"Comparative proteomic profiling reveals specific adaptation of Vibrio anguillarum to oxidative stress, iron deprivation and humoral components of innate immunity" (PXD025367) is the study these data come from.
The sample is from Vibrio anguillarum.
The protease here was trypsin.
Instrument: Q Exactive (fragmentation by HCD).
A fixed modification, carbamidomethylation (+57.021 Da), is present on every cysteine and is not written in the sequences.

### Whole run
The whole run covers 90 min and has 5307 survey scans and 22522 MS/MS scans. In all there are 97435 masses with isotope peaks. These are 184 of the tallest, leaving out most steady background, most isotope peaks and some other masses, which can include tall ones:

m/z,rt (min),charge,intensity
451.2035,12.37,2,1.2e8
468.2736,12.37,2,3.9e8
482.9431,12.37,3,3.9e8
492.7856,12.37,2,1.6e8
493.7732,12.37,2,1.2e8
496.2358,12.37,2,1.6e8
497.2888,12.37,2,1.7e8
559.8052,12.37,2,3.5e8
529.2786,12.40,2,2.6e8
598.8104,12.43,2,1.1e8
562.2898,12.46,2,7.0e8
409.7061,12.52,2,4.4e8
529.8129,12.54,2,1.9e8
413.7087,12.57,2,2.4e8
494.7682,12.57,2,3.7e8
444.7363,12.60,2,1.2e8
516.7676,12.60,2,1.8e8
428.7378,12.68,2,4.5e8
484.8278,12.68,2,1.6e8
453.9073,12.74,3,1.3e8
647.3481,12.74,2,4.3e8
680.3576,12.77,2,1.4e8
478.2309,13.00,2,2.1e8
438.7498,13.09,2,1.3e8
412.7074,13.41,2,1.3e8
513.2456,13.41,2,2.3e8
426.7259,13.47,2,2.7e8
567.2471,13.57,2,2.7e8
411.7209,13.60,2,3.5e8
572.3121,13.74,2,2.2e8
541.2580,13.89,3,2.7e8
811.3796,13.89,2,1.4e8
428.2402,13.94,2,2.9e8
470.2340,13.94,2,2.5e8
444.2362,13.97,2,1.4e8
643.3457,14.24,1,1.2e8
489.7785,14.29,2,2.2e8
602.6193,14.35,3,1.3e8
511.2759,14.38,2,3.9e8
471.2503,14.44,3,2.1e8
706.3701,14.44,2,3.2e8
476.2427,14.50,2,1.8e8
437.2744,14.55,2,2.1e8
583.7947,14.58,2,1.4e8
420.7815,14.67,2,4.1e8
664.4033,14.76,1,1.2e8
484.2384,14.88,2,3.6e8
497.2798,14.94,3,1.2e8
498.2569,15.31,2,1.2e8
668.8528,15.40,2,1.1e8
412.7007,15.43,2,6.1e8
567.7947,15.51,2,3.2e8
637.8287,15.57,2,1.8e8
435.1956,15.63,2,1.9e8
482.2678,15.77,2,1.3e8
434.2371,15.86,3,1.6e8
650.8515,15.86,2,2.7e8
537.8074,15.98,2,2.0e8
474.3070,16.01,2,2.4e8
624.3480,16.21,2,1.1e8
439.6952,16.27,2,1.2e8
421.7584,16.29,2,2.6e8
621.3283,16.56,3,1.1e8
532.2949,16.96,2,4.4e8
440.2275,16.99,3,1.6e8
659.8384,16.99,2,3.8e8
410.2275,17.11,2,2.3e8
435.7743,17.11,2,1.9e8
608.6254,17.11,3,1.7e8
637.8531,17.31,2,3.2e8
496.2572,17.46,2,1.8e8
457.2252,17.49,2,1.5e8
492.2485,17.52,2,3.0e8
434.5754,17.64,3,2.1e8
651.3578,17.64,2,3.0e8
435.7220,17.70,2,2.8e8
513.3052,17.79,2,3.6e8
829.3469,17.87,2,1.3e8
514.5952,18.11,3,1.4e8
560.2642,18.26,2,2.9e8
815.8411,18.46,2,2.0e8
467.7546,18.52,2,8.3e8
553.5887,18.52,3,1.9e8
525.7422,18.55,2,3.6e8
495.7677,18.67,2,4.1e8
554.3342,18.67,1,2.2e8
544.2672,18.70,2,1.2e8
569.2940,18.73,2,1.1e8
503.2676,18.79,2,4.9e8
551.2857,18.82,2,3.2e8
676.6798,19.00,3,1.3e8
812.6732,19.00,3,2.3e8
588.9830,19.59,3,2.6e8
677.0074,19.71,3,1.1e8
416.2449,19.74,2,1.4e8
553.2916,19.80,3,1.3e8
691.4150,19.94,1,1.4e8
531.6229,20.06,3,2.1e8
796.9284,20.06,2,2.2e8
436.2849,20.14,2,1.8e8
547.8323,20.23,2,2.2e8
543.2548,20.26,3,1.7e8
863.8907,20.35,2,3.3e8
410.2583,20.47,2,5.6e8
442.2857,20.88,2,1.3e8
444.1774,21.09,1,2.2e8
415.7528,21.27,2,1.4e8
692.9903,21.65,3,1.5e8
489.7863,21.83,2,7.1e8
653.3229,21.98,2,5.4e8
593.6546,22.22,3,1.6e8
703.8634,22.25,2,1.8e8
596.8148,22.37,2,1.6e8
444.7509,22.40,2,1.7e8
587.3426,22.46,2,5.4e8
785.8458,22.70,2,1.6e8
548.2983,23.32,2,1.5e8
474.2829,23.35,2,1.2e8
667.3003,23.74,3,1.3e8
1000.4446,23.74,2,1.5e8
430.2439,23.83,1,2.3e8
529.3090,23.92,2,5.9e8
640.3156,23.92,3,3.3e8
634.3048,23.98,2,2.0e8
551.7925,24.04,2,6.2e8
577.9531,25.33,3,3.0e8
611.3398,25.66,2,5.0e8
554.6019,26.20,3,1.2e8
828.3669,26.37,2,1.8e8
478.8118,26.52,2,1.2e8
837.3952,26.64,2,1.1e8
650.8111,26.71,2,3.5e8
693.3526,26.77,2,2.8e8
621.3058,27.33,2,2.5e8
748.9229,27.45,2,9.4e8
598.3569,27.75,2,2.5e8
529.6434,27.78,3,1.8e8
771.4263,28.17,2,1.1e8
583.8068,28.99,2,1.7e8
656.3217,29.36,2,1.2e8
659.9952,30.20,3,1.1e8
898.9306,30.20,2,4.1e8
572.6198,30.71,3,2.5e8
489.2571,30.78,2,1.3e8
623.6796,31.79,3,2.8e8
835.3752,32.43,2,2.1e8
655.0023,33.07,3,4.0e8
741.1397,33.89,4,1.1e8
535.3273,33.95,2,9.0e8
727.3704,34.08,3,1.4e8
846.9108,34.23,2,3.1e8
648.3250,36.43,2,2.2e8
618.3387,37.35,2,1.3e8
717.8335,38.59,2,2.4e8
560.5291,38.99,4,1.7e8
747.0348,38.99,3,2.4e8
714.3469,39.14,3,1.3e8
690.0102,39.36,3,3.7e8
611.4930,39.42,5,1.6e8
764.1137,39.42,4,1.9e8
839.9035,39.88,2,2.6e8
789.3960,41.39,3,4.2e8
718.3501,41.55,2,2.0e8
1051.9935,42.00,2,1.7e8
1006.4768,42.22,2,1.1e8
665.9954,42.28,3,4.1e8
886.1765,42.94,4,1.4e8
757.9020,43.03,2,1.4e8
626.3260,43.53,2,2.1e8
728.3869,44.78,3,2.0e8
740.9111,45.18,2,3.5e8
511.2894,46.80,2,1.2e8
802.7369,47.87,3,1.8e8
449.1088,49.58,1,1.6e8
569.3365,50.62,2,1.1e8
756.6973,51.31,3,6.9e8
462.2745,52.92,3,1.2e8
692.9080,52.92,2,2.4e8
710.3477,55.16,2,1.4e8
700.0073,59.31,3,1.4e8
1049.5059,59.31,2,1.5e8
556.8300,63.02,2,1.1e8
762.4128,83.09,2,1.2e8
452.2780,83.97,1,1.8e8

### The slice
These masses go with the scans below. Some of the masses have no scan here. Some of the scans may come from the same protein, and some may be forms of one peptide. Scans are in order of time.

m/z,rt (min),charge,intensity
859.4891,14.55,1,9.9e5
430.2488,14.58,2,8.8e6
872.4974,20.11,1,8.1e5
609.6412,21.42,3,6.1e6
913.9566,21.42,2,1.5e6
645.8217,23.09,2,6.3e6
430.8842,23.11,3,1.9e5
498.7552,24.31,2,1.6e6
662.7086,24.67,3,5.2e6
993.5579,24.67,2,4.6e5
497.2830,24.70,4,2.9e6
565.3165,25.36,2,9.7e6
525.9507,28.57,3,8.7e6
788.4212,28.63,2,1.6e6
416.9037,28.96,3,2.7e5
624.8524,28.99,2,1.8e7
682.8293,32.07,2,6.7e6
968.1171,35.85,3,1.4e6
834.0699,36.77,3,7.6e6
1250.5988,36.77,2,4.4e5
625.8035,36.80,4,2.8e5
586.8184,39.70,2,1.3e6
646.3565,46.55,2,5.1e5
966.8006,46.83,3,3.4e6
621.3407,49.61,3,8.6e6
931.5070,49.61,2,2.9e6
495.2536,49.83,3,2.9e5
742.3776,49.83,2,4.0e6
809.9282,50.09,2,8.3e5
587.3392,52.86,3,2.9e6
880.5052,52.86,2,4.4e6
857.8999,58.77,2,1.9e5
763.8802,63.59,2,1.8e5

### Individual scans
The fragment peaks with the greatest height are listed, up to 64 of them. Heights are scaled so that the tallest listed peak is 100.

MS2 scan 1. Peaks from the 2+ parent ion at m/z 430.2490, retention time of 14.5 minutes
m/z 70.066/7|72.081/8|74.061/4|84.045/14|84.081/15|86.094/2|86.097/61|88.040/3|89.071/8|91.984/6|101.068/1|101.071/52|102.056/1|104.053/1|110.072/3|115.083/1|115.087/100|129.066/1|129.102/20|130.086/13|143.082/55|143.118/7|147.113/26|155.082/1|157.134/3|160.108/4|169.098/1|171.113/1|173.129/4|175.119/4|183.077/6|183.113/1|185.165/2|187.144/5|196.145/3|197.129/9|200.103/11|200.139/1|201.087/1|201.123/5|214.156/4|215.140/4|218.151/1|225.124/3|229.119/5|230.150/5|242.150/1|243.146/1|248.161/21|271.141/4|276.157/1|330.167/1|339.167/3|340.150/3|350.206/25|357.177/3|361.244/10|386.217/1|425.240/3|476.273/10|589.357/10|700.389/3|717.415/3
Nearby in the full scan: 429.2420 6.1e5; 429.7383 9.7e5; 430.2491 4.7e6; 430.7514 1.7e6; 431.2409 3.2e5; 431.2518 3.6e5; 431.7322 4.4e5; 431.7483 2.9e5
Identified fragments: 74.061 -> T immonium; 84.045 -> Q-17 immonium; 84.081 -> K-17 immonium; 86.097 -> L/I immonium; 88.040 -> D immonium; 101.071 -> Q immonium; 115.087 -> a2; 129.102 -> y1-18; 130.086 -> y1-17; 143.082 -> b2; 147.113 -> y1; 187.144 -> int. LT-28; 197.129 -> int. LT-18; 200.103 -> int. AQ; 201.123 -> int. LD-28; 214.156 -> int. QL-28; 215.140 -> int. LT; 229.119 -> int. LD; 230.150 -> y2-18; 242.150 -> int. QL; 243.146 -> a3; 248.161 -> y2; 271.141 -> b3; 330.167 -> int. DLT; 350.206 -> y6-18^2; 357.177 -> int. QLD; 361.244 -> y3; 386.217 -> y7-17^2; 476.273 -> y4; 589.357 -> y5; 700.389 -> y6-17; 717.415 -> y6
Best hit: AAQLDLTK
P(correct): 99%

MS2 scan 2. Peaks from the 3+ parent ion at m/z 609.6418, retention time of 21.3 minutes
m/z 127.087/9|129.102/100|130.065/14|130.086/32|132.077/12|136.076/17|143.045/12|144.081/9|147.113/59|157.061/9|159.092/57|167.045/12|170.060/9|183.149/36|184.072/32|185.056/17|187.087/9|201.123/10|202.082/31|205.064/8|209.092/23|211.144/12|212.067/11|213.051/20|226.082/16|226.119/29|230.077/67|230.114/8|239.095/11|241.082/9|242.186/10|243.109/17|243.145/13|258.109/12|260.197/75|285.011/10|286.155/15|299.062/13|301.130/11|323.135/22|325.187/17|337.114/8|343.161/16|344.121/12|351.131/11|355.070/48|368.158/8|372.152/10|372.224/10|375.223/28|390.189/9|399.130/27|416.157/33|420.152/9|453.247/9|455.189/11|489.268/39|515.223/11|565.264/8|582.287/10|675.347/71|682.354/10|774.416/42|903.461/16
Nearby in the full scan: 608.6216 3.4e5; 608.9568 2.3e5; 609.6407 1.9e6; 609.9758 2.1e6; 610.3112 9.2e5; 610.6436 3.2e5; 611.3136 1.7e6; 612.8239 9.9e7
Identified fragments: 129.102 -> y1-18; 130.086 -> y1-17; 147.113 -> y1; 159.092 -> W immonium; 183.149 -> int. PI-28; 202.082 -> a2; 211.144 -> int. PI; 212.067 -> b2-18; 213.051 -> b2-17; 230.077 -> b2; 230.114 -> int. QE-28; 242.186 -> y2-18; 243.109 -> int. NQ; 243.145 -> int. NK; 258.109 -> int. QE; 260.197 -> y2; 286.155 -> int. VW; 301.130 -> int. WN; 325.187 -> int. PIN; 343.161 -> int. NDL; 344.121 -> b3; 372.152 -> int. NQE; 375.223 -> y3; 390.189 -> b7-17^2; 416.157 -> int. WND; 453.247 -> int. PINQ; 455.189 -> b4-17; 489.268 -> y4; 515.223 -> int. VWND; 582.287 -> int. PINQE; 675.347 -> y5; 682.354 -> b6; 774.416 -> y6; 903.461 -> y7
Best hit: NDNKPINQEVWNDLK
P(correct): 99%

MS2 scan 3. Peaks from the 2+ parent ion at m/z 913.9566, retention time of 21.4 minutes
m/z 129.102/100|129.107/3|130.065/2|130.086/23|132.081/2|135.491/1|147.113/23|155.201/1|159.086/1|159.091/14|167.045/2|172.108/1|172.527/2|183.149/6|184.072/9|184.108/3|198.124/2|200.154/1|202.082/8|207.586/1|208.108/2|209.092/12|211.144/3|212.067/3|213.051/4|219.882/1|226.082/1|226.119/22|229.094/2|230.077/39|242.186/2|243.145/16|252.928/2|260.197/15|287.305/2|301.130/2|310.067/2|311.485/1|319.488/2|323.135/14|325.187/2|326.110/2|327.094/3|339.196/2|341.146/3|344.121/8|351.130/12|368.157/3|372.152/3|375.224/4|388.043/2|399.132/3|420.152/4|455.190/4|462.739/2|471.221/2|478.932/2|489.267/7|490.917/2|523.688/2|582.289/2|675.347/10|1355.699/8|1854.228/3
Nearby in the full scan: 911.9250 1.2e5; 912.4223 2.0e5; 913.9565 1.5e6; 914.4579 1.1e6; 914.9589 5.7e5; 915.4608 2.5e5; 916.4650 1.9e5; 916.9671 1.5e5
Same neutral mass as scan 2, in a different charge state and at about the same time. The peaks in common include that scan's b2, b3, y1, y2, y3, y4 and y5.
Identified fragments: 129.102 -> y1-18; 130.086 -> y1-17; 147.113 -> y1; 159.091 -> W immonium; 202.082 -> a2; 212.067 -> b2-18; 213.051 -> b2-17; 230.077 -> b2; 242.186 -> y2-18; 260.197 -> y2; 325.187 -> int. PIN; 326.110 -> b3-18; 327.094 -> b3-17; 344.121 -> b3; 372.152 -> int. NQE; 375.224 -> y3; 455.190 -> b4-17; 471.221 -> int. NQEV; 489.267 -> y4; 582.289 -> int. PINQE; 675.347 -> y5; 1355.699 -> y11
Best hit: NDNKPINQEVWNDLK
P(correct): 99%

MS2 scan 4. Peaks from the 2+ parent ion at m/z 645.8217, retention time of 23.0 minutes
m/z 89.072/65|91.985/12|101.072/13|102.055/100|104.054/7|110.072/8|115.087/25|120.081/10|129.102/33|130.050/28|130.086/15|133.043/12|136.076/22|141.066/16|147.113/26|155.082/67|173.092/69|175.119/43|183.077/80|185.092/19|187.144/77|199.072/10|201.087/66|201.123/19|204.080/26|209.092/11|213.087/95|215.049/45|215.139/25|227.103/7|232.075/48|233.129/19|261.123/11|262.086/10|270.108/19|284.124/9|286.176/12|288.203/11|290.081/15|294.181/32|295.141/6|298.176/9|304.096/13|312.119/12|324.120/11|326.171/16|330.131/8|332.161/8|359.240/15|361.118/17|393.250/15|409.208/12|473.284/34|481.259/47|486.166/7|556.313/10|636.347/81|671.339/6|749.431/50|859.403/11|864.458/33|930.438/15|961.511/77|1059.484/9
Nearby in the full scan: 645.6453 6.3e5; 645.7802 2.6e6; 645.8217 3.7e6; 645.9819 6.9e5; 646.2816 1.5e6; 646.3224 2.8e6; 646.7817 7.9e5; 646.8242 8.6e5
Identified fragments: 102.055 -> a1; 136.076 -> Y immonium; 173.092 -> a2; 175.119 -> y1; 183.077 -> b2-18; 185.092 -> int. PD-28; 201.087 -> b2; 209.092 -> int. EP-18; 213.087 -> int. PD; 227.103 -> int. EP; 288.203 -> y2; 312.119 -> b3-18; 326.171 -> int. PDI; 330.131 -> b3; 359.240 -> y3; 473.284 -> y4; 481.259 -> y8^2; 636.347 -> y5; 749.431 -> y6; 864.458 -> y7; 961.511 -> y8
Best hit: EAEPDIYNAIR
P(correct): 99%

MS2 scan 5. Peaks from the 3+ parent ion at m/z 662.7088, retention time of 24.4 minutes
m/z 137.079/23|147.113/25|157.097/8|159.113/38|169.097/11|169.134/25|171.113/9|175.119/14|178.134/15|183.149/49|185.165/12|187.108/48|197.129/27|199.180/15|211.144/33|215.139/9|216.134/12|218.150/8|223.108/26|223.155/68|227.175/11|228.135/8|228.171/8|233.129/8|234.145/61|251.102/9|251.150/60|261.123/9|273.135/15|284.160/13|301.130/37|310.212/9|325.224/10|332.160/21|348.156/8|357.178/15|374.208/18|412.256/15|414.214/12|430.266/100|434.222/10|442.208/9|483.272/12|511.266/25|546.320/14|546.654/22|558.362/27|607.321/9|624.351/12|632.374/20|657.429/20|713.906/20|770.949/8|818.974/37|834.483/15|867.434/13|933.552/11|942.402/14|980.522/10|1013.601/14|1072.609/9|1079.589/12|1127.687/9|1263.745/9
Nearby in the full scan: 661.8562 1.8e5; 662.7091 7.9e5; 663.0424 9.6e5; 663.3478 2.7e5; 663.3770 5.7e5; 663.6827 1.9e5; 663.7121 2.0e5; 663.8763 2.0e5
Identified fragments: 147.113 -> y1; 159.113 -> a2; 169.097 -> b2-18; 187.108 -> b2; 216.134 -> y2-18; 234.145 -> y2; 284.160 -> int. PVS; 325.224 -> int. VKP; 332.160 -> b3-18; 348.156 -> int. SYP; 357.178 -> int. IEN; 374.208 -> int. YPI; 412.256 -> y4-18; 414.214 -> int. IYH; 430.266 -> y4; 511.266 -> int. PIYH; 546.320 -> y14^3; 546.654 -> y14^3+i; 558.362 -> y5; 624.351 -> int. PIYHI; 632.374 -> y11^2; 657.429 -> y6; 713.906 -> y12^2; 818.974 -> y14^2; 1013.601 -> y9; 1263.745 -> y11
Best hit: VSYPIYHIENIVKPVSK
P(correct): 99%

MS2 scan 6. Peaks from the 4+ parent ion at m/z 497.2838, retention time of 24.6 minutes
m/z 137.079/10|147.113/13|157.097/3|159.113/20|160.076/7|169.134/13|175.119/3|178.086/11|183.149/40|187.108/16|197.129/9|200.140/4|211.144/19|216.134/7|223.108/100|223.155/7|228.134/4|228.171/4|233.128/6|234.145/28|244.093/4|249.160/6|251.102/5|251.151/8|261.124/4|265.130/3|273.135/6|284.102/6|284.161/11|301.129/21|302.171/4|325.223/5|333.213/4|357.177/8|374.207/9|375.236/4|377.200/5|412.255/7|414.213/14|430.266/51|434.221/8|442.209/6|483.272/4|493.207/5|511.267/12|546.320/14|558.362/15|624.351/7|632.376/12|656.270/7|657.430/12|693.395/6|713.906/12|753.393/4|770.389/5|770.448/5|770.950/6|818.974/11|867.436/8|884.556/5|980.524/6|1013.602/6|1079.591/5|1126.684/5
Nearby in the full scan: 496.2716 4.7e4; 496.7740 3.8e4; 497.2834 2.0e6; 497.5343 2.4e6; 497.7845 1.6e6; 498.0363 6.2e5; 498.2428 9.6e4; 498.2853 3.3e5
The same neutral mass as scan 5, at another charge and at about the same time. Shared peaks include that scan's y4, y5, y6, y9, y11^2, y12^2, y14^2 and y14^3.
Identified fragments: 147.113 -> y1; 159.113 -> a2; 187.108 -> b2; 216.134 -> y2-18; 234.145 -> y2; 284.161 -> int. PVS; 325.223 -> int. VKP; 333.213 -> y3; 357.177 -> int. IEN; 374.207 -> int. YPI; 412.255 -> y4-18; 414.213 -> int. IYH; 430.266 -> y4; 511.267 -> int. PIYH; 546.320 -> y14^3; 558.362 -> y5; 624.351 -> int. PIYHI; 632.376 -> y11^2; 657.430 -> y6; 713.906 -> y12^2; 753.393 -> int. PIYHIE; 770.448 -> y13^2; 770.950 -> y13^2+i; 818.974 -> y14^2; 884.556 -> y8; 1013.602 -> y9; 1126.684 -> y10
Best hit: VSYPIYHIENIVKPVSK
P(correct): 99%

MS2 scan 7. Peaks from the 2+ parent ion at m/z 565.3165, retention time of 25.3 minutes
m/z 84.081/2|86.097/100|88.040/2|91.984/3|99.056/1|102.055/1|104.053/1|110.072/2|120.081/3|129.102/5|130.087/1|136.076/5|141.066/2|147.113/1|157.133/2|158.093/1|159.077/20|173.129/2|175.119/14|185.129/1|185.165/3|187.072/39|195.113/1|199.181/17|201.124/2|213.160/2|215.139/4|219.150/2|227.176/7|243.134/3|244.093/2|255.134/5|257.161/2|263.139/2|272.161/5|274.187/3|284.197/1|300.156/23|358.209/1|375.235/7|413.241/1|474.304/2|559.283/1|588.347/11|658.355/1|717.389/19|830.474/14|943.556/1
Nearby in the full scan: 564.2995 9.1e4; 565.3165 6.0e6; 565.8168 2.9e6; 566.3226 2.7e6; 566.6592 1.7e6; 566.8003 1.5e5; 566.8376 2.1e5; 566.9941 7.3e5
Identified fragments: 86.097 -> L/I immonium; 88.040 -> a1; 102.055 -> E immonium; 157.133 -> int. AL-28; 158.093 -> y1-17; 159.077 -> a2; 173.129 -> int. VT-28; 175.119 -> y1; 185.129 -> int. AL; 187.072 -> b2; 199.181 -> int. LL-28; 201.124 -> int. VT; 215.139 -> int. LE-28; 227.176 -> int. LL; 243.134 -> int. LE; 244.093 -> int. EN; 257.161 -> y2-17; 272.161 -> a3; 274.187 -> y2; 300.156 -> b3; 358.209 -> y3-17; 375.235 -> y3; 413.241 -> b4; 474.304 -> y4; 588.347 -> y5; 717.389 -> y6; 830.474 -> y7; 943.556 -> y8
Best hit: DALLENVTVR
P(correct): 99%

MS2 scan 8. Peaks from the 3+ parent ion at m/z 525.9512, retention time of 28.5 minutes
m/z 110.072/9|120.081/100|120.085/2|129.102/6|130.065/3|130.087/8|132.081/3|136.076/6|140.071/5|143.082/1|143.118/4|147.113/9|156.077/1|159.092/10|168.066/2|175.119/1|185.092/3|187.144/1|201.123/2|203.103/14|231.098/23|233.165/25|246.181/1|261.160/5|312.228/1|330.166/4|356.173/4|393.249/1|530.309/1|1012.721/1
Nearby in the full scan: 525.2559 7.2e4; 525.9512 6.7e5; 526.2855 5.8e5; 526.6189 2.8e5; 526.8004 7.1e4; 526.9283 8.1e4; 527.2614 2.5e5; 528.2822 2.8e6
Identified fragments: 110.072 -> H immonium; 120.081 -> F immonium; 129.102 -> y1-18; 130.087 -> y1-17; 147.113 -> y1; 159.092 -> W immonium; 203.103 -> int. TE-28; 231.098 -> int. TE; 233.165 -> a2; 246.181 -> y2; 261.160 -> b2; 330.166 -> int. TEV; 356.173 -> int. AHF; 393.249 -> y3; 530.309 -> y4
Best hit: FITEVAWQAHFVK
P(correct): 90%

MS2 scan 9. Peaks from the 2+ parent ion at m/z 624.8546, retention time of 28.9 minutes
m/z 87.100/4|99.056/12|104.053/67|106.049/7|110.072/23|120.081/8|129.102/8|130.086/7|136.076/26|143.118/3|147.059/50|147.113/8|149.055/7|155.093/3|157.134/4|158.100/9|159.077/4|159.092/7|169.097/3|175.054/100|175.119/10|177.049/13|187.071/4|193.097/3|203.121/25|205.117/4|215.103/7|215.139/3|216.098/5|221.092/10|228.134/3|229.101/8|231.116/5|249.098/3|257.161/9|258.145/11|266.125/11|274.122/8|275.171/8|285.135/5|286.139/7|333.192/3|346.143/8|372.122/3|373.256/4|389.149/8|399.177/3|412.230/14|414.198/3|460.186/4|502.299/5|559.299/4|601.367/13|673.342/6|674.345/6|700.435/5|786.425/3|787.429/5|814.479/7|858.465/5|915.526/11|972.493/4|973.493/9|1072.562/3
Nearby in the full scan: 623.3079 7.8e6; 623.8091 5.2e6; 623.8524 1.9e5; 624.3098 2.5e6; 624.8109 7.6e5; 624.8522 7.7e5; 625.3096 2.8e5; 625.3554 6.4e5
Identified fragments: 136.076 -> Y immonium; 175.119 -> y1; 193.097 -> a2; 221.092 -> b2; 257.161 -> y2-17; 373.256 -> y3; 502.299 -> y4; 601.367 -> y5; 700.435 -> y6; 814.479 -> y7; 915.526 -> y8
Best hit: YGITNVVEVVR
P(correct): 99%

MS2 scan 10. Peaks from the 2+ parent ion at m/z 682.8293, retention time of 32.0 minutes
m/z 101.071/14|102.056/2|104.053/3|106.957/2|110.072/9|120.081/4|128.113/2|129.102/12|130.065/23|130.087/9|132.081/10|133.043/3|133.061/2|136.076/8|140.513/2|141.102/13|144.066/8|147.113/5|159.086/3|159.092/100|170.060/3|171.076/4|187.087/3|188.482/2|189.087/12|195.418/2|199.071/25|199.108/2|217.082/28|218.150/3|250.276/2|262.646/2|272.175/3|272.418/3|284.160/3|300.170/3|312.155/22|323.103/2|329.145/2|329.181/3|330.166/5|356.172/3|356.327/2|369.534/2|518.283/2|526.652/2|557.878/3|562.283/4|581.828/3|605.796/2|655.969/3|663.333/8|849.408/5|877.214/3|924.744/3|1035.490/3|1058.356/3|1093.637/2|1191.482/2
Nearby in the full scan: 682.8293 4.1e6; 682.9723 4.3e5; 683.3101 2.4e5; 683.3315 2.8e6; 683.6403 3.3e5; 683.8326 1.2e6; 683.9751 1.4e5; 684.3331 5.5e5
Identified fragments: 101.071 -> Q immonium; 102.056 -> E immonium; 129.102 -> y1-18; 130.087 -> y1-17; 147.113 -> y1; 159.092 -> W immonium; 189.087 -> a2; 199.071 -> b2-18; 217.082 -> b2; 218.150 -> y2; 272.175 -> int. LW-28; 300.170 -> int. LW; 312.155 -> b3-18; 329.145 -> int. EQA; 329.181 -> y3-17; 330.166 -> b3; 562.283 -> y5; 663.333 -> y6; 849.408 -> y7; 1035.490 -> y8
Best hit: DTLWWTSEQAK
P(correct): 99%

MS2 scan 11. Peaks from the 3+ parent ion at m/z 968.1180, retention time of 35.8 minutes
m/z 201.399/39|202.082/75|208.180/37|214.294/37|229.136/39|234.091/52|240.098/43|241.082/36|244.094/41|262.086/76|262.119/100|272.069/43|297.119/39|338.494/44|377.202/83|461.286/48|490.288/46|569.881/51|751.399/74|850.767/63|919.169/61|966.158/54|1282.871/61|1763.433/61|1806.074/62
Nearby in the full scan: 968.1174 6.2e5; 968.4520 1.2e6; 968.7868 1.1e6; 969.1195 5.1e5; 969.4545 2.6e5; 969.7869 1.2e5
Identified fragments: 234.091 -> a2; 262.086 -> b2; 377.202 -> y3; 490.288 -> y4; 751.399 -> y6
Best hit: CTNDKWQEQGLNSENFTVFNLTEK
P(correct): 60%

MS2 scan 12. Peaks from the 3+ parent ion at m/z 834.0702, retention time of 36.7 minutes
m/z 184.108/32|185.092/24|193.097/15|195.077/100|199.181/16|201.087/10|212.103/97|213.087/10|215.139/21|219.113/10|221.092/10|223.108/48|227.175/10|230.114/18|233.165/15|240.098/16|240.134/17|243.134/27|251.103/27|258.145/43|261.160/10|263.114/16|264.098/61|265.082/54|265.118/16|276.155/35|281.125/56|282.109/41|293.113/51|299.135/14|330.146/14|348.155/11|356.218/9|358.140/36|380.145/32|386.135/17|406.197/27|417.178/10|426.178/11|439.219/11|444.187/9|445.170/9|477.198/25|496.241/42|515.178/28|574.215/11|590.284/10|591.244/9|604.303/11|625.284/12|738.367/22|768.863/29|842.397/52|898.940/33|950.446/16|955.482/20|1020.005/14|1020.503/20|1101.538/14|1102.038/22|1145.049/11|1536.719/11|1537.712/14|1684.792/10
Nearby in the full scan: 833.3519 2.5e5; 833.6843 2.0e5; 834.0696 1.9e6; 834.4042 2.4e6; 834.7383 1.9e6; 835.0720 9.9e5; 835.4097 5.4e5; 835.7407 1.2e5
Identified fragments: 184.108 -> a2; 185.092 -> int. PS; 193.097 -> int. GY-28; 195.077 -> b2-17; 199.181 -> int. LL-28; 201.087 -> int. AE; 212.103 -> b2; 213.087 -> int. PD; 215.139 -> int. EL-28; 219.113 -> int. FA; 221.092 -> int. GY; 223.108 -> int. SY-28; 227.175 -> int. LL; 233.165 -> int. LF-28; 243.134 -> int. EL; 251.103 -> int. SY; 258.145 -> y2-18; 261.160 -> int. LF; 265.118 -> int. YE-28; 276.155 -> y2; 281.125 -> b3-18; 282.109 -> b3-17; 293.113 -> int. YE; 299.135 -> b3; 330.146 -> int. PSY-18; 348.155 -> int. PSY; 356.218 -> int. ELL; 380.145 -> int. SYE; 406.197 -> int. YEL; 439.219 -> y3; 444.187 -> b4-18; 445.170 -> b4-17; 477.198 -> int. PSYE; 496.241 -> y4; 574.215 -> b5-17; 590.284 -> int. PSYEL; 591.244 -> b5; 604.303 -> y10^2; 625.284 -> y5; 738.367 -> y6; 768.863 -> y13^2; 842.397 -> y14^2; 898.940 -> y15^2; 950.446 -> y8; 955.482 -> y16^2; 1020.005 -> y17^2; 1020.503 -> y17^2+i; 1101.538 -> y18^2; 1102.038 -> y18^2+i; 1145.049 -> y19^2; 1536.719 -> y13; 1537.712 -> y13+i
Best hit: NPSYELLFAEETRPDLEGYEK
P(correct): 99%

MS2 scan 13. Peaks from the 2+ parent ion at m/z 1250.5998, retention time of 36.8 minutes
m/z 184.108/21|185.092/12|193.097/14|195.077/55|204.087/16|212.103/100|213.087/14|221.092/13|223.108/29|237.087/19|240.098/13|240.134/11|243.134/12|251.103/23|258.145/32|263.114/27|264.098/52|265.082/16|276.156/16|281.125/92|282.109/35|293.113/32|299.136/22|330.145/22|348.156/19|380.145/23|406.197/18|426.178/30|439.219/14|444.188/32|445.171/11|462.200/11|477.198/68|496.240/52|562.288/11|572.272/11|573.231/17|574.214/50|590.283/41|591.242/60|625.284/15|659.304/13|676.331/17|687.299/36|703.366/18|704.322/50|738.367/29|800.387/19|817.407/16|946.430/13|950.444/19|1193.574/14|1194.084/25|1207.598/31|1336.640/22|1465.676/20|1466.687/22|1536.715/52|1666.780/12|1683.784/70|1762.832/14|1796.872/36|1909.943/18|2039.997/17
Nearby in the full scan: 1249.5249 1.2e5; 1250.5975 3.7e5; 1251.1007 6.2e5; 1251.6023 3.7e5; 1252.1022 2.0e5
The same neutral mass as scan 12, in a different charge state and at about the same time. Recurring here: scan 12's b5, y2, y3, y4, y5, y6, y8 and y13.
Identified fragments: 184.108 -> a2; 185.092 -> int. PS; 193.097 -> int. GY-28; 195.077 -> b2-17; 212.103 -> b2; 213.087 -> int. PD; 221.092 -> int. GY; 223.108 -> int. SY-28; 243.134 -> int. EL; 251.103 -> int. SY; 258.145 -> y2-18; 276.156 -> y2; 281.125 -> b3-18; 282.109 -> b3-17; 293.113 -> int. YE; 299.136 -> b3; 330.145 -> int. PSY-18; 348.156 -> int. PSY; 380.145 -> int. SYE; 406.197 -> int. YEL; 439.219 -> y3; 444.188 -> b4-18; 445.171 -> b4-17; 462.200 -> b4; 477.198 -> int. PSYE; 496.240 -> y4; 573.231 -> b5-18; 574.214 -> b5-17; 590.283 -> int. PSYEL; 591.242 -> b5; 625.284 -> y5; 676.331 -> a6; 687.299 -> b6-17; 703.366 -> int. PSYELL; 704.322 -> b6; 738.367 -> y6; 800.387 -> b7-17; 817.407 -> b7; 950.444 -> y8; 1193.574 -> y20^2; 1194.084 -> y20^2+i; 1207.598 -> y10; 1336.640 -> y11; 1465.676 -> y12; 1466.687 -> y12+i; 1536.715 -> y13; 1666.780 -> y14-17; 1683.784 -> y14; 1762.832 -> b15; 1796.872 -> y15; 1909.943 -> y16
Best hit: NPSYELLFAEETRPDLEGYEK
P(correct): 99%

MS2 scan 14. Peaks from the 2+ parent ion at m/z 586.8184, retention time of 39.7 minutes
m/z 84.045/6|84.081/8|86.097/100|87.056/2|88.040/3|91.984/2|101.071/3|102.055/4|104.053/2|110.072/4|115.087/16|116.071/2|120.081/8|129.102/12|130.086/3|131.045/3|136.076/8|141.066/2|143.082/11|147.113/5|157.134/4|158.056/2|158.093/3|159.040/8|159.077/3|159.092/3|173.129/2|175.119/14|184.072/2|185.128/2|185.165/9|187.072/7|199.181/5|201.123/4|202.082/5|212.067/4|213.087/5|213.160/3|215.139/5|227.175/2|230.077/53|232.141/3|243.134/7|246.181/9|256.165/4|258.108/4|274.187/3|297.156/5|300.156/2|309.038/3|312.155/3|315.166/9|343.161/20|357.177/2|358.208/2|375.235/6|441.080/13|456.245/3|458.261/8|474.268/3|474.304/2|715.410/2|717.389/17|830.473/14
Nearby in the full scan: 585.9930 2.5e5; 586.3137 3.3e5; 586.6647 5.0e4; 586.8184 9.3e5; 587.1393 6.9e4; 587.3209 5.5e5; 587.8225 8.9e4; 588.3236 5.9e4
Against scan 7, this peptide measures about 43.00 Da heavier. Shared peaks include that scan's y1, y2, y3, y4, y6 and y7. Shifted by that mass: that scan's b2 to 230.077, b3 to 343.161, b4 to 456.245.
Identified fragments: 84.045 -> E-18 immonium; 86.097 -> L/I immonium; 87.056 -> N immonium; 88.040 -> D immonium; 102.055 -> E immonium; 131.045 -> a1; 157.134 -> int. AL-28; 158.093 -> y1-17; 159.040 -> b1; 173.129 -> int. VT-28; 175.119 -> y1; 185.128 -> int. AL; 199.181 -> int. LL-28; 201.123 -> int. VT; 202.082 -> a2; 212.067 -> b2-18; 215.139 -> int. LE-28; 227.175 -> int. LL; 230.077 -> b2; 243.134 -> int. LE; 274.187 -> y2; 315.166 -> a3; 343.161 -> b3; 357.177 -> int. LEN; 358.208 -> y3-17; 375.235 -> y3; 456.245 -> b4; 474.304 -> y4; 717.389 -> y6; 830.473 -> y7
Best hit: (carb)-DALLENVTVR
P(correct): 85%

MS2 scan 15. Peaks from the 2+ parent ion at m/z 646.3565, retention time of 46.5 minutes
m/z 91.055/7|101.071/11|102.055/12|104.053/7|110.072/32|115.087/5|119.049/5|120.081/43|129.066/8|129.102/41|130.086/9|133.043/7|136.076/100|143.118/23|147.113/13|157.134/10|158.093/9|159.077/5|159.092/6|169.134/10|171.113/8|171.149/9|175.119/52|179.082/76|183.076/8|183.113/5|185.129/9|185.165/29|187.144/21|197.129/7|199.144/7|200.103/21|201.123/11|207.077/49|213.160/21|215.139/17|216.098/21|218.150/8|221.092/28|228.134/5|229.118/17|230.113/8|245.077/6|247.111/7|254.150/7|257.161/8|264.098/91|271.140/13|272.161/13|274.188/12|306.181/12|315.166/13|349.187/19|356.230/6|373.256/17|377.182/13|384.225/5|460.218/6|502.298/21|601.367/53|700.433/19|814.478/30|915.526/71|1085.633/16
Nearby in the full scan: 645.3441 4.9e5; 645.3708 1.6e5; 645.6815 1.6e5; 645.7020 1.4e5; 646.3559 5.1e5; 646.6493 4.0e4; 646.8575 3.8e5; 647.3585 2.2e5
Relative to scan 9, the neutral mass is about 43.00 Da heavier. Shared peaks include scan 9's y1, y3, y4, y5, y6, y7 and y8. Moved by the same mass: that scan's b2 to 264.098.
Identified fragments: 102.055 -> E immonium; 136.076 -> Y immonium; 143.118 -> int. GI-28; 158.093 -> y1-17; 171.113 -> int. GI; 171.149 -> int. VV-28; 175.119 -> y1; 179.082 -> a1; 187.144 -> int. IT-28; 197.129 -> int. IT-18; 199.144 -> int. VV; 201.123 -> int. VE-28; 207.077 -> b1; 215.139 -> int. IT; 216.098 -> int. TN; 229.118 -> int. VE; 254.150 -> int. GIT-18; 257.161 -> y2-17; 264.098 -> b2; 272.161 -> int. GIT; 274.188 -> y2; 315.166 -> int. TNV; 349.187 -> a3; 356.230 -> y3-17; 373.256 -> y3; 377.182 -> b3; 460.218 -> b4-18; 502.298 -> y4; 601.367 -> y5; 700.433 -> y6; 814.478 -> y7; 915.526 -> y8; 1085.633 -> y10
Best hit: (carb)-YGITNVVEVVR
P(correct): 90%

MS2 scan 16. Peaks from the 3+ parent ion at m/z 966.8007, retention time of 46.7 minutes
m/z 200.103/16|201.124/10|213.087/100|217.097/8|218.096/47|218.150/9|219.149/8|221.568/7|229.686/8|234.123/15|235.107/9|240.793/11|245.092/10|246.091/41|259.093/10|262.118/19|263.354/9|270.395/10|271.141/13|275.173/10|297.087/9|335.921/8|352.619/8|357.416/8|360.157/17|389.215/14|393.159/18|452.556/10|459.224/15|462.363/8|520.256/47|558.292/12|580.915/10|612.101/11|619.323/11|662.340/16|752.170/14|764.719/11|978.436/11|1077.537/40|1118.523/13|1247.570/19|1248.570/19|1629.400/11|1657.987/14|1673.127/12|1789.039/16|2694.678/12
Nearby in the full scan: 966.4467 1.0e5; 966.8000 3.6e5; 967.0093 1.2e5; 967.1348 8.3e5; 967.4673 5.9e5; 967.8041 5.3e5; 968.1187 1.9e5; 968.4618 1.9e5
Identified fragments: 201.124 -> y2-17; 218.096 -> a2; 218.150 -> y2; 246.091 -> b2; 275.173 -> y3; 360.157 -> int. PDF; 389.215 -> y4; 393.159 -> b3; 459.224 -> int. PDFV; 520.256 -> y5; 558.292 -> int. PDFVV; 619.323 -> y6; 662.340 -> b5; 1077.537 -> y10; 1118.523 -> b9; 1247.570 -> b10; 1248.570 -> b10+i
Best hit: NMFIRPTEEELANFEPDFVVMNGAK
P(correct): 90%

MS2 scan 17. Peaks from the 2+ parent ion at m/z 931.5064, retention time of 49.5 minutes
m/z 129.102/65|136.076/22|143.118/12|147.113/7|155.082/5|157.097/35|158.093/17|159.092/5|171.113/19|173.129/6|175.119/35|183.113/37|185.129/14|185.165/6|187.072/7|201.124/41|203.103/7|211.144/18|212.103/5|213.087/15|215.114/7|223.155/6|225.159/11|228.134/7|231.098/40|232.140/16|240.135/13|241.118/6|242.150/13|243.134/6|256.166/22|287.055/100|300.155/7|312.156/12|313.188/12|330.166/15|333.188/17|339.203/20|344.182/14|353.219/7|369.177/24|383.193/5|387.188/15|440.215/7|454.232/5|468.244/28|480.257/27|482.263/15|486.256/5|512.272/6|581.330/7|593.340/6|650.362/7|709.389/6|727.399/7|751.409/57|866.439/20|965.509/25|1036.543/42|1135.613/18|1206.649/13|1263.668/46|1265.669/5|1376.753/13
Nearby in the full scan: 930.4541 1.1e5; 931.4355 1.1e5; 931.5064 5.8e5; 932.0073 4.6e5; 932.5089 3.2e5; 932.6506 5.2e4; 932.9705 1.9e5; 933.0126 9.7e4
Identified fragments: 129.102 -> a2; 143.118 -> int. LG-28; 157.097 -> b2; 158.093 -> y1-17; 171.113 -> int. LG; 173.129 -> int. VT-28; 175.119 -> y1; 183.113 -> int. VT-18; 201.124 -> int. VT; 203.103 -> int. TE-28; 213.087 -> int. TE-18; 215.114 -> y2-17; 228.134 -> int. GAV; 231.098 -> int. TE; 232.140 -> y2; 242.150 -> int. LGA; 243.134 -> int. EL; 256.166 -> b3; 300.155 -> int. ELG; 312.156 -> int. VTE-18; 330.166 -> int. VTE; 333.188 -> y3; 339.203 -> b4-18; 344.182 -> int. TEL; 387.188 -> int. AVDT; 468.244 -> b5-18; 480.257 -> y4; 486.256 -> b5; 581.330 -> b6-18; 593.340 -> y5; 650.362 -> y6; 709.389 -> b8-18; 727.399 -> b8; 751.409 -> y7; 866.439 -> y8; 965.509 -> y9; 1036.543 -> y10; 1135.613 -> y11; 1206.649 -> y12; 1263.668 -> y13; 1376.753 -> y14
Best hit: GVVTELGAVAVDTGIFTGR
P(correct): 99%

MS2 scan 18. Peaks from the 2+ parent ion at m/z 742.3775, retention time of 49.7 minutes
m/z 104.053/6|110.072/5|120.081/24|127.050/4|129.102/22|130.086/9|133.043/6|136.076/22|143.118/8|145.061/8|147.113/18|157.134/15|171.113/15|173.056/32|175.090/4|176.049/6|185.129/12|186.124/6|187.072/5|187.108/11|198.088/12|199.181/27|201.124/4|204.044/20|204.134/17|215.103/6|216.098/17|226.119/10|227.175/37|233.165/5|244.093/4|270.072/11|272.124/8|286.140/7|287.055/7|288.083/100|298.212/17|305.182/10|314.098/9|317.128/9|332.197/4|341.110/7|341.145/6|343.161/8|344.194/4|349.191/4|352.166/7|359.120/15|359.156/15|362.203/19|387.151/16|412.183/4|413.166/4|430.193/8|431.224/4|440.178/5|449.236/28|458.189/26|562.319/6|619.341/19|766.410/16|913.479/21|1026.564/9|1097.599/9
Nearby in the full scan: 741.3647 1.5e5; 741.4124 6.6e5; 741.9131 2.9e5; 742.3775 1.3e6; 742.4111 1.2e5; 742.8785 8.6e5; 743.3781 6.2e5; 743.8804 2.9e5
Identified fragments: 120.081 -> F immonium; 129.102 -> y1-18; 130.086 -> y1-17; 143.118 -> int. VA-28; 145.061 -> a2; 147.113 -> y1; 157.134 -> int. AI-28; 171.113 -> int. VA; 173.056 -> b2; 185.129 -> int. AI; 186.124 -> y2-18; 187.108 -> y2-17; 198.088 -> int. GTG-18; 201.124 -> int. LS; 204.134 -> y2; 215.103 -> int. DV; 216.098 -> int. GTG; 270.072 -> b3-18; 272.124 -> int. GDV; 286.140 -> int. DVA; 288.083 -> b3; 305.182 -> y3; 332.197 -> int. AIF; 343.161 -> int. GDVA; 344.194 -> y4-18; 352.166 -> int. FFG; 359.156 -> a4; 362.203 -> y4; 387.151 -> b4; 430.193 -> a5; 431.224 -> y5-18; 440.178 -> b5-18; 449.236 -> y5; 458.189 -> b5; 562.319 -> y6; 619.341 -> y7; 766.410 -> y8; 913.479 -> y9; 1026.564 -> y10; 1097.599 -> y11
Best hit: DGDVAIFFGLSGTGK
P(correct): 99%

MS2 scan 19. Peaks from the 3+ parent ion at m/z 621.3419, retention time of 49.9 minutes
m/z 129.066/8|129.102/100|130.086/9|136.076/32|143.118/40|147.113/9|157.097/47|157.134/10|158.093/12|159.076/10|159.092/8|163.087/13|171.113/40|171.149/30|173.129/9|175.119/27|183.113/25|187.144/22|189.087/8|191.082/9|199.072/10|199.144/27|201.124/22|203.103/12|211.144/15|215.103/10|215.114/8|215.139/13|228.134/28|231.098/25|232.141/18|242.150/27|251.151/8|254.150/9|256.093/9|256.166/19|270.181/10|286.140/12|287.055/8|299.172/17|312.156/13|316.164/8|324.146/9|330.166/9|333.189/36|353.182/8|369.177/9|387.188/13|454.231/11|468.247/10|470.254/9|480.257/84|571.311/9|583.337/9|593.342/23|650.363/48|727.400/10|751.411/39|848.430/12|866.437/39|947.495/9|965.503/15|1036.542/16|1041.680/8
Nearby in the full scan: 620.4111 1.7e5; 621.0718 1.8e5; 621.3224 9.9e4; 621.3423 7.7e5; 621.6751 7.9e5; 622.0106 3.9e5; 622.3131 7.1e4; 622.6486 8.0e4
Same neutral mass as scan 17, at another charge and at about the same time. Recurring here: scan 17's y3, y4, y5, y6, y7, y8, y9 and y10.
Identified fragments: 129.066 -> int. GA; 129.102 -> a2; 143.118 -> int. LG-28; 157.097 -> b2; 158.093 -> y1-17; 159.076 -> int. TG; 171.113 -> int. LG; 171.149 -> int. VV-28; 173.129 -> int. VT-28; 175.119 -> y1; 183.113 -> int. VT-18; 199.144 -> int. VV; 201.124 -> int. VT; 203.103 -> int. TE-28; 215.103 -> int. VD; 215.114 -> y2-17; 228.134 -> int. GAV; 231.098 -> int. TE; 232.141 -> y2; 242.150 -> int. LGA; 256.166 -> b3; 270.181 -> int. VAV; 286.140 -> int. AVD; 299.172 -> int. GAVA; 312.156 -> int. VTE-18; 316.164 -> y3-17; 330.166 -> int. VTE; 333.189 -> y3; 387.188 -> int. AVDT; 468.247 -> b5-18; 480.257 -> y4; 593.342 -> y5; 650.363 -> y6; 727.400 -> b8; 751.411 -> y7; 848.430 -> y8-18; 866.437 -> y8; 947.495 -> y9-18; 965.503 -> y9; 1036.542 -> y10
Best hit: GVVTELGAVAVDTGIFTGR
P(correct): 99%

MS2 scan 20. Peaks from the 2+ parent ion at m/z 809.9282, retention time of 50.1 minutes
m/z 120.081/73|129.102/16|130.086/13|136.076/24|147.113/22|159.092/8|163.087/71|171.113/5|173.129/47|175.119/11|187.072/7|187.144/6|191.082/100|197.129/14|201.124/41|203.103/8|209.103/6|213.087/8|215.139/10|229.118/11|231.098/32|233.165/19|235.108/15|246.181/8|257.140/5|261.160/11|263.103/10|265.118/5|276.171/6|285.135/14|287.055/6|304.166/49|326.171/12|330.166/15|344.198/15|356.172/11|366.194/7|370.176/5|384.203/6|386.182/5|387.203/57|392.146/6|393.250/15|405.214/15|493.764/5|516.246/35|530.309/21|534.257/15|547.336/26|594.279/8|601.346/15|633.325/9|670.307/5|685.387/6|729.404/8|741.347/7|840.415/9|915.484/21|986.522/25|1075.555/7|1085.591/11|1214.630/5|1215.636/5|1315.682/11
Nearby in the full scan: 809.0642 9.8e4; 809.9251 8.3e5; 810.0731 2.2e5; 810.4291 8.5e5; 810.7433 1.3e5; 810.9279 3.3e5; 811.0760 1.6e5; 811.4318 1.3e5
Against scan 8, this peptide measures about 43.01 Da heavier. Recurring here: scan 8's y1, y2, y3 and y4. Shifted by that mass: scan 8's b2 to 304.166.
Identified fragments: 120.081 -> F immonium; 129.102 -> y1-18; 130.086 -> y1-17; 147.113 -> y1; 159.092 -> W immonium; 163.087 -> a1; 171.113 -> int. VA; 187.144 -> int. IT-28; 191.082 -> b1; 197.129 -> int. IT-18; 201.124 -> int. EV-28; 203.103 -> int. TE-28; 209.103 -> int. AH; 213.087 -> int. TE-18; 215.139 -> int. IT; 229.118 -> int. EV; 231.098 -> int. TE; 246.181 -> y2; 257.140 -> int. HF-28; 276.171 -> a2; 285.135 -> int. HF; 304.166 -> b2; 330.166 -> int. TEV; 356.172 -> int. AHF; 384.203 -> int. HFV; 386.182 -> int. AWQ; 387.203 -> b3-18; 393.250 -> y3; 405.214 -> b3; 493.764 -> y8^2; 516.246 -> b4-18; 530.309 -> y4; 534.257 -> b4; 601.346 -> y5; 633.325 -> b5; 729.404 -> y6; 915.484 -> y7; 986.522 -> y8; 1085.591 -> y9; 1214.630 -> y10; 1215.636 -> y10+i; 1315.682 -> y11
Best hit: (carb)-FITEVAWQAHFVK
P(correct): 90%

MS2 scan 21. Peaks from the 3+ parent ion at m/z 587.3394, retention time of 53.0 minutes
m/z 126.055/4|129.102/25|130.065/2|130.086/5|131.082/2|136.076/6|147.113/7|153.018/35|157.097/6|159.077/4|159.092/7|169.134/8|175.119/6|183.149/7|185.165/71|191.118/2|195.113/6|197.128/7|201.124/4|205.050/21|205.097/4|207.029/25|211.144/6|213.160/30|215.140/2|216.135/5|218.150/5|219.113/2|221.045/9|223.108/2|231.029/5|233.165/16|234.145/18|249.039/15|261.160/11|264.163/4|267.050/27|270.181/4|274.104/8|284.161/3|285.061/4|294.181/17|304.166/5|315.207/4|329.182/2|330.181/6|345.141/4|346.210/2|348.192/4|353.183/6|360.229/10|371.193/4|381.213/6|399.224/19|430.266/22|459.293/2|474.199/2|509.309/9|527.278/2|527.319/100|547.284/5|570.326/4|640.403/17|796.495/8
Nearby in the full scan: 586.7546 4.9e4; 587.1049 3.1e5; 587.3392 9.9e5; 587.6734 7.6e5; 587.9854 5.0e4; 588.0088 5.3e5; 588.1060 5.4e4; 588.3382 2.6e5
Identified fragments: 129.102 -> y1-18; 130.086 -> y1-17; 131.082 -> int. SA-28; 147.113 -> y1; 157.097 -> int. GV; 159.077 -> int. SA; 169.134 -> int. PV-28; 183.149 -> int. LP-28; 185.165 -> a2; 191.118 -> int. AF-28; 195.113 -> int. PP; 197.128 -> int. PV; 201.124 -> int. LS; 205.097 -> int. FG; 211.144 -> int. LP; 213.160 -> b2; 216.135 -> y2-18; 219.113 -> int. AF; 233.165 -> int. IF-28; 234.145 -> y2; 261.160 -> int. IF; 264.163 -> y5^2; 270.181 -> int. GVL; 274.104 -> int. SAD; 284.161 -> int. PVS; 294.181 -> int. PPV; 304.166 -> int. FGV; 330.181 -> int. FLS-18; 345.141 -> int. SADA; 348.192 -> int. FLS; 360.229 -> b3; 381.213 -> int. PPVS; 430.266 -> y4; 509.309 -> y5-18; 527.319 -> y5; 640.403 -> y6; 796.495 -> y8
Best hit: VIFLSADAFGVLPPVSK
P(correct): 99%

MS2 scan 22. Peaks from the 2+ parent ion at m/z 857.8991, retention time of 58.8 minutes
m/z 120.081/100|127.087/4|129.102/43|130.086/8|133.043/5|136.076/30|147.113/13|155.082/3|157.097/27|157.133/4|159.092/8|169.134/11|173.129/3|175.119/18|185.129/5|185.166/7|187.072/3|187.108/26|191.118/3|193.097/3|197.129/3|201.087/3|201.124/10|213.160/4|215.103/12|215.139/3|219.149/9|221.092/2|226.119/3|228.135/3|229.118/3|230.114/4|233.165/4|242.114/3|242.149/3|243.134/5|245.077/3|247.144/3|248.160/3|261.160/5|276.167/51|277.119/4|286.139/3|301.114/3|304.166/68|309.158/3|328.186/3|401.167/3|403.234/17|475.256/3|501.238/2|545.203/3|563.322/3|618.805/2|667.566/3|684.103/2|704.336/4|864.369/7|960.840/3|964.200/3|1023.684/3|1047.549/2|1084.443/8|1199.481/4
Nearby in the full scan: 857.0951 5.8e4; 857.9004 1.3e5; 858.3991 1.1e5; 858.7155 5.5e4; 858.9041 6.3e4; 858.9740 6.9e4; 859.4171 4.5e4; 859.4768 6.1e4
Identified fragments: 120.081 -> F immonium; 129.102 -> a1; 133.043 -> C(cam) immonium; 136.076 -> Y immonium; 157.097 -> b1; 175.119 -> y1; 185.166 -> int. VL-28; 187.072 -> int. AD; 193.097 -> int. GY-28; 201.124 -> int. LD-28; 213.160 -> int. VL; 219.149 -> int. FV-28; 221.092 -> int. GY; 229.118 -> int. LD; 247.144 -> int. FV; 276.167 -> y2; 286.139 -> int. LDG; 301.114 -> int. NAD; 304.166 -> b2; 328.186 -> int. VLD; 403.234 -> b3; 475.256 -> int. FVLD; 704.336 -> y7; 864.369 -> y8; 1084.443 -> y10; 1199.481 -> y11
Best hit: (carb)-LFVLDGYCGANADTR
P(correct): 90%

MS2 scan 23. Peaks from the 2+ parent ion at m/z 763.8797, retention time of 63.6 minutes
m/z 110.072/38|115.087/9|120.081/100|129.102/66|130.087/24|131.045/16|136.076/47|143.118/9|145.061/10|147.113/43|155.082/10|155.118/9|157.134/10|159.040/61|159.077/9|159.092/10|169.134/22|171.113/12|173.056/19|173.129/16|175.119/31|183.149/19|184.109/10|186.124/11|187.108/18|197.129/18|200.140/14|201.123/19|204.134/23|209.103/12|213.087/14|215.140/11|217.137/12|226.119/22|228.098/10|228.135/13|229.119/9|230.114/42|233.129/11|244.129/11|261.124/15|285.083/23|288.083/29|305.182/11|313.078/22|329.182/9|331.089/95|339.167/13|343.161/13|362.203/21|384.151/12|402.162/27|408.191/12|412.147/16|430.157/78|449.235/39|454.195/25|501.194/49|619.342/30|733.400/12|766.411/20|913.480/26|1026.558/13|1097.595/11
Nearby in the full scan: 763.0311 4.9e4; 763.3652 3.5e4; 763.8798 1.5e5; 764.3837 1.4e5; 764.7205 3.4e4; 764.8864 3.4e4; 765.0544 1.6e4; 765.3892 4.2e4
Against scan 18, this peptide measures about 43.00 Da heavier. Shared peaks include scan 18's y3, y4, y5, y7, y8, y9, y10 and y11. Moved by the same mass: scan 18's b3 to 331.089, b4 to 430.157, b5 to 501.194.
Identified fragments: 120.081 -> F immonium; 129.102 -> y1-18; 130.087 -> y1-17; 131.045 -> a1; 143.118 -> int. VA-28; 145.061 -> int. SG; 147.113 -> y1; 159.040 -> b1; 159.077 -> int. GT; 171.113 -> int. VA; 173.056 -> int. GD; 173.129 -> int. LS-28; 186.124 -> y2-18; 187.108 -> y2-17; 201.123 -> int. LS; 204.134 -> y2; 305.182 -> y3; 313.078 -> b3-18; 331.089 -> b3; 343.161 -> int. GDVA; 362.203 -> y4; 402.162 -> a4; 412.147 -> b4-18; 430.157 -> b4; 449.235 -> y5; 501.194 -> b5; 619.342 -> y7; 766.411 -> y8; 913.480 -> y9; 1026.558 -> y10; 1097.595 -> y11
Best hit: (carb)-DGDVAIFFGLSGTGK
P(correct): 80%

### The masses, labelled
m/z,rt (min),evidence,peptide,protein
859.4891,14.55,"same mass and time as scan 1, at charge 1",AAQLDLTK,pckA
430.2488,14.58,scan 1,AAQLDLTK,pckA
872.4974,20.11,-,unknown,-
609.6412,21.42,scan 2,NDNKPINQEVWNDLK,pckA
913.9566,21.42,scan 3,NDNKPINQEVWNDLK,pckA
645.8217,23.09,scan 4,EAEPDIYNAIR,pckA
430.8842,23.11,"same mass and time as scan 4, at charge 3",EAEPDIYNAIR,pckA
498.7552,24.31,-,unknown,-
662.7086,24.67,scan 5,VSYPIYHIENIVKPVSK,pckA
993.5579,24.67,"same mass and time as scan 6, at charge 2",VSYPIYHIENIVKPVSK,pckA
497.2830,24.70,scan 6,VSYPIYHIENIVKPVSK,pckA
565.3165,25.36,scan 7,DALLENVTVR,pckA
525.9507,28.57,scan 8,FITEVAWQAHFVK,pckA
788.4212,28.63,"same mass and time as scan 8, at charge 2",FITEVAWQAHFVK,pckA
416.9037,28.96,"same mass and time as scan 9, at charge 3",YGITNVVEVVR,pckA
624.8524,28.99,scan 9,YGITNVVEVVR,pckA
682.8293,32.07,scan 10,DTLWWTSEQAK,pckA
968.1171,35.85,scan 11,CTNDKWQEQGLNSENFTVFNLTEK (uncertain),"pckA, if the peptide is right"
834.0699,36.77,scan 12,NPSYELLFAEETRPDLEGYEK,pckA
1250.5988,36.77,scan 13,NPSYELLFAEETRPDLEGYEK,pckA
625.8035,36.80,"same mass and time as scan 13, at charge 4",NPSYELLFAEETRPDLEGYEK,pckA
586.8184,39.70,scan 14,(carb)-DALLENVTVR,pckA
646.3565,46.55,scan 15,(carb)-YGITNVVEVVR,pckA
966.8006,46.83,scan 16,NMFIRPTEEELANFEPDFVVMNGAK,pckA
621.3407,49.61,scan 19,GVVTELGAVAVDTGIFTGR,pckA
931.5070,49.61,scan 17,GVVTELGAVAVDTGIFTGR,pckA
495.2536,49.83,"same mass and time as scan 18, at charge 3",DGDVAIFFGLSGTGK,pckA
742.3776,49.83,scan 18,DGDVAIFFGLSGTGK,pckA
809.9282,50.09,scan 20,(carb)-FITEVAWQAHFVK,pckA
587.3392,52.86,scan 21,VIFLSADAFGVLPPVSK,pckA
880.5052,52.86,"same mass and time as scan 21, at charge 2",VIFLSADAFGVLPPVSK,pckA
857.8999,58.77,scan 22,(carb)-LFVLDGYCGANADTR,pckA
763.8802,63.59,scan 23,(carb)-DGDVAIFFGLSGTGK (uncertain),"pckA, if the peptide is right"

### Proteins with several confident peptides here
- Scans 1, 2, 3, 4, 5, 6, 7, 8, 9, 10, 12, 13, 14, 15, 16, 17, 18, 19, 20, 21 and 22: 14 peptides of Phosphoenolpyruvate carboxykinase (ATP) (pckA, A0A191W0T9). These scans cover residues 9-67, 82-107, 119-133, 138-175, 241-255, 296-306, 308-317, 335-351 and 358-374 of its 542 residues. Scans 11 and 23 may belong here too.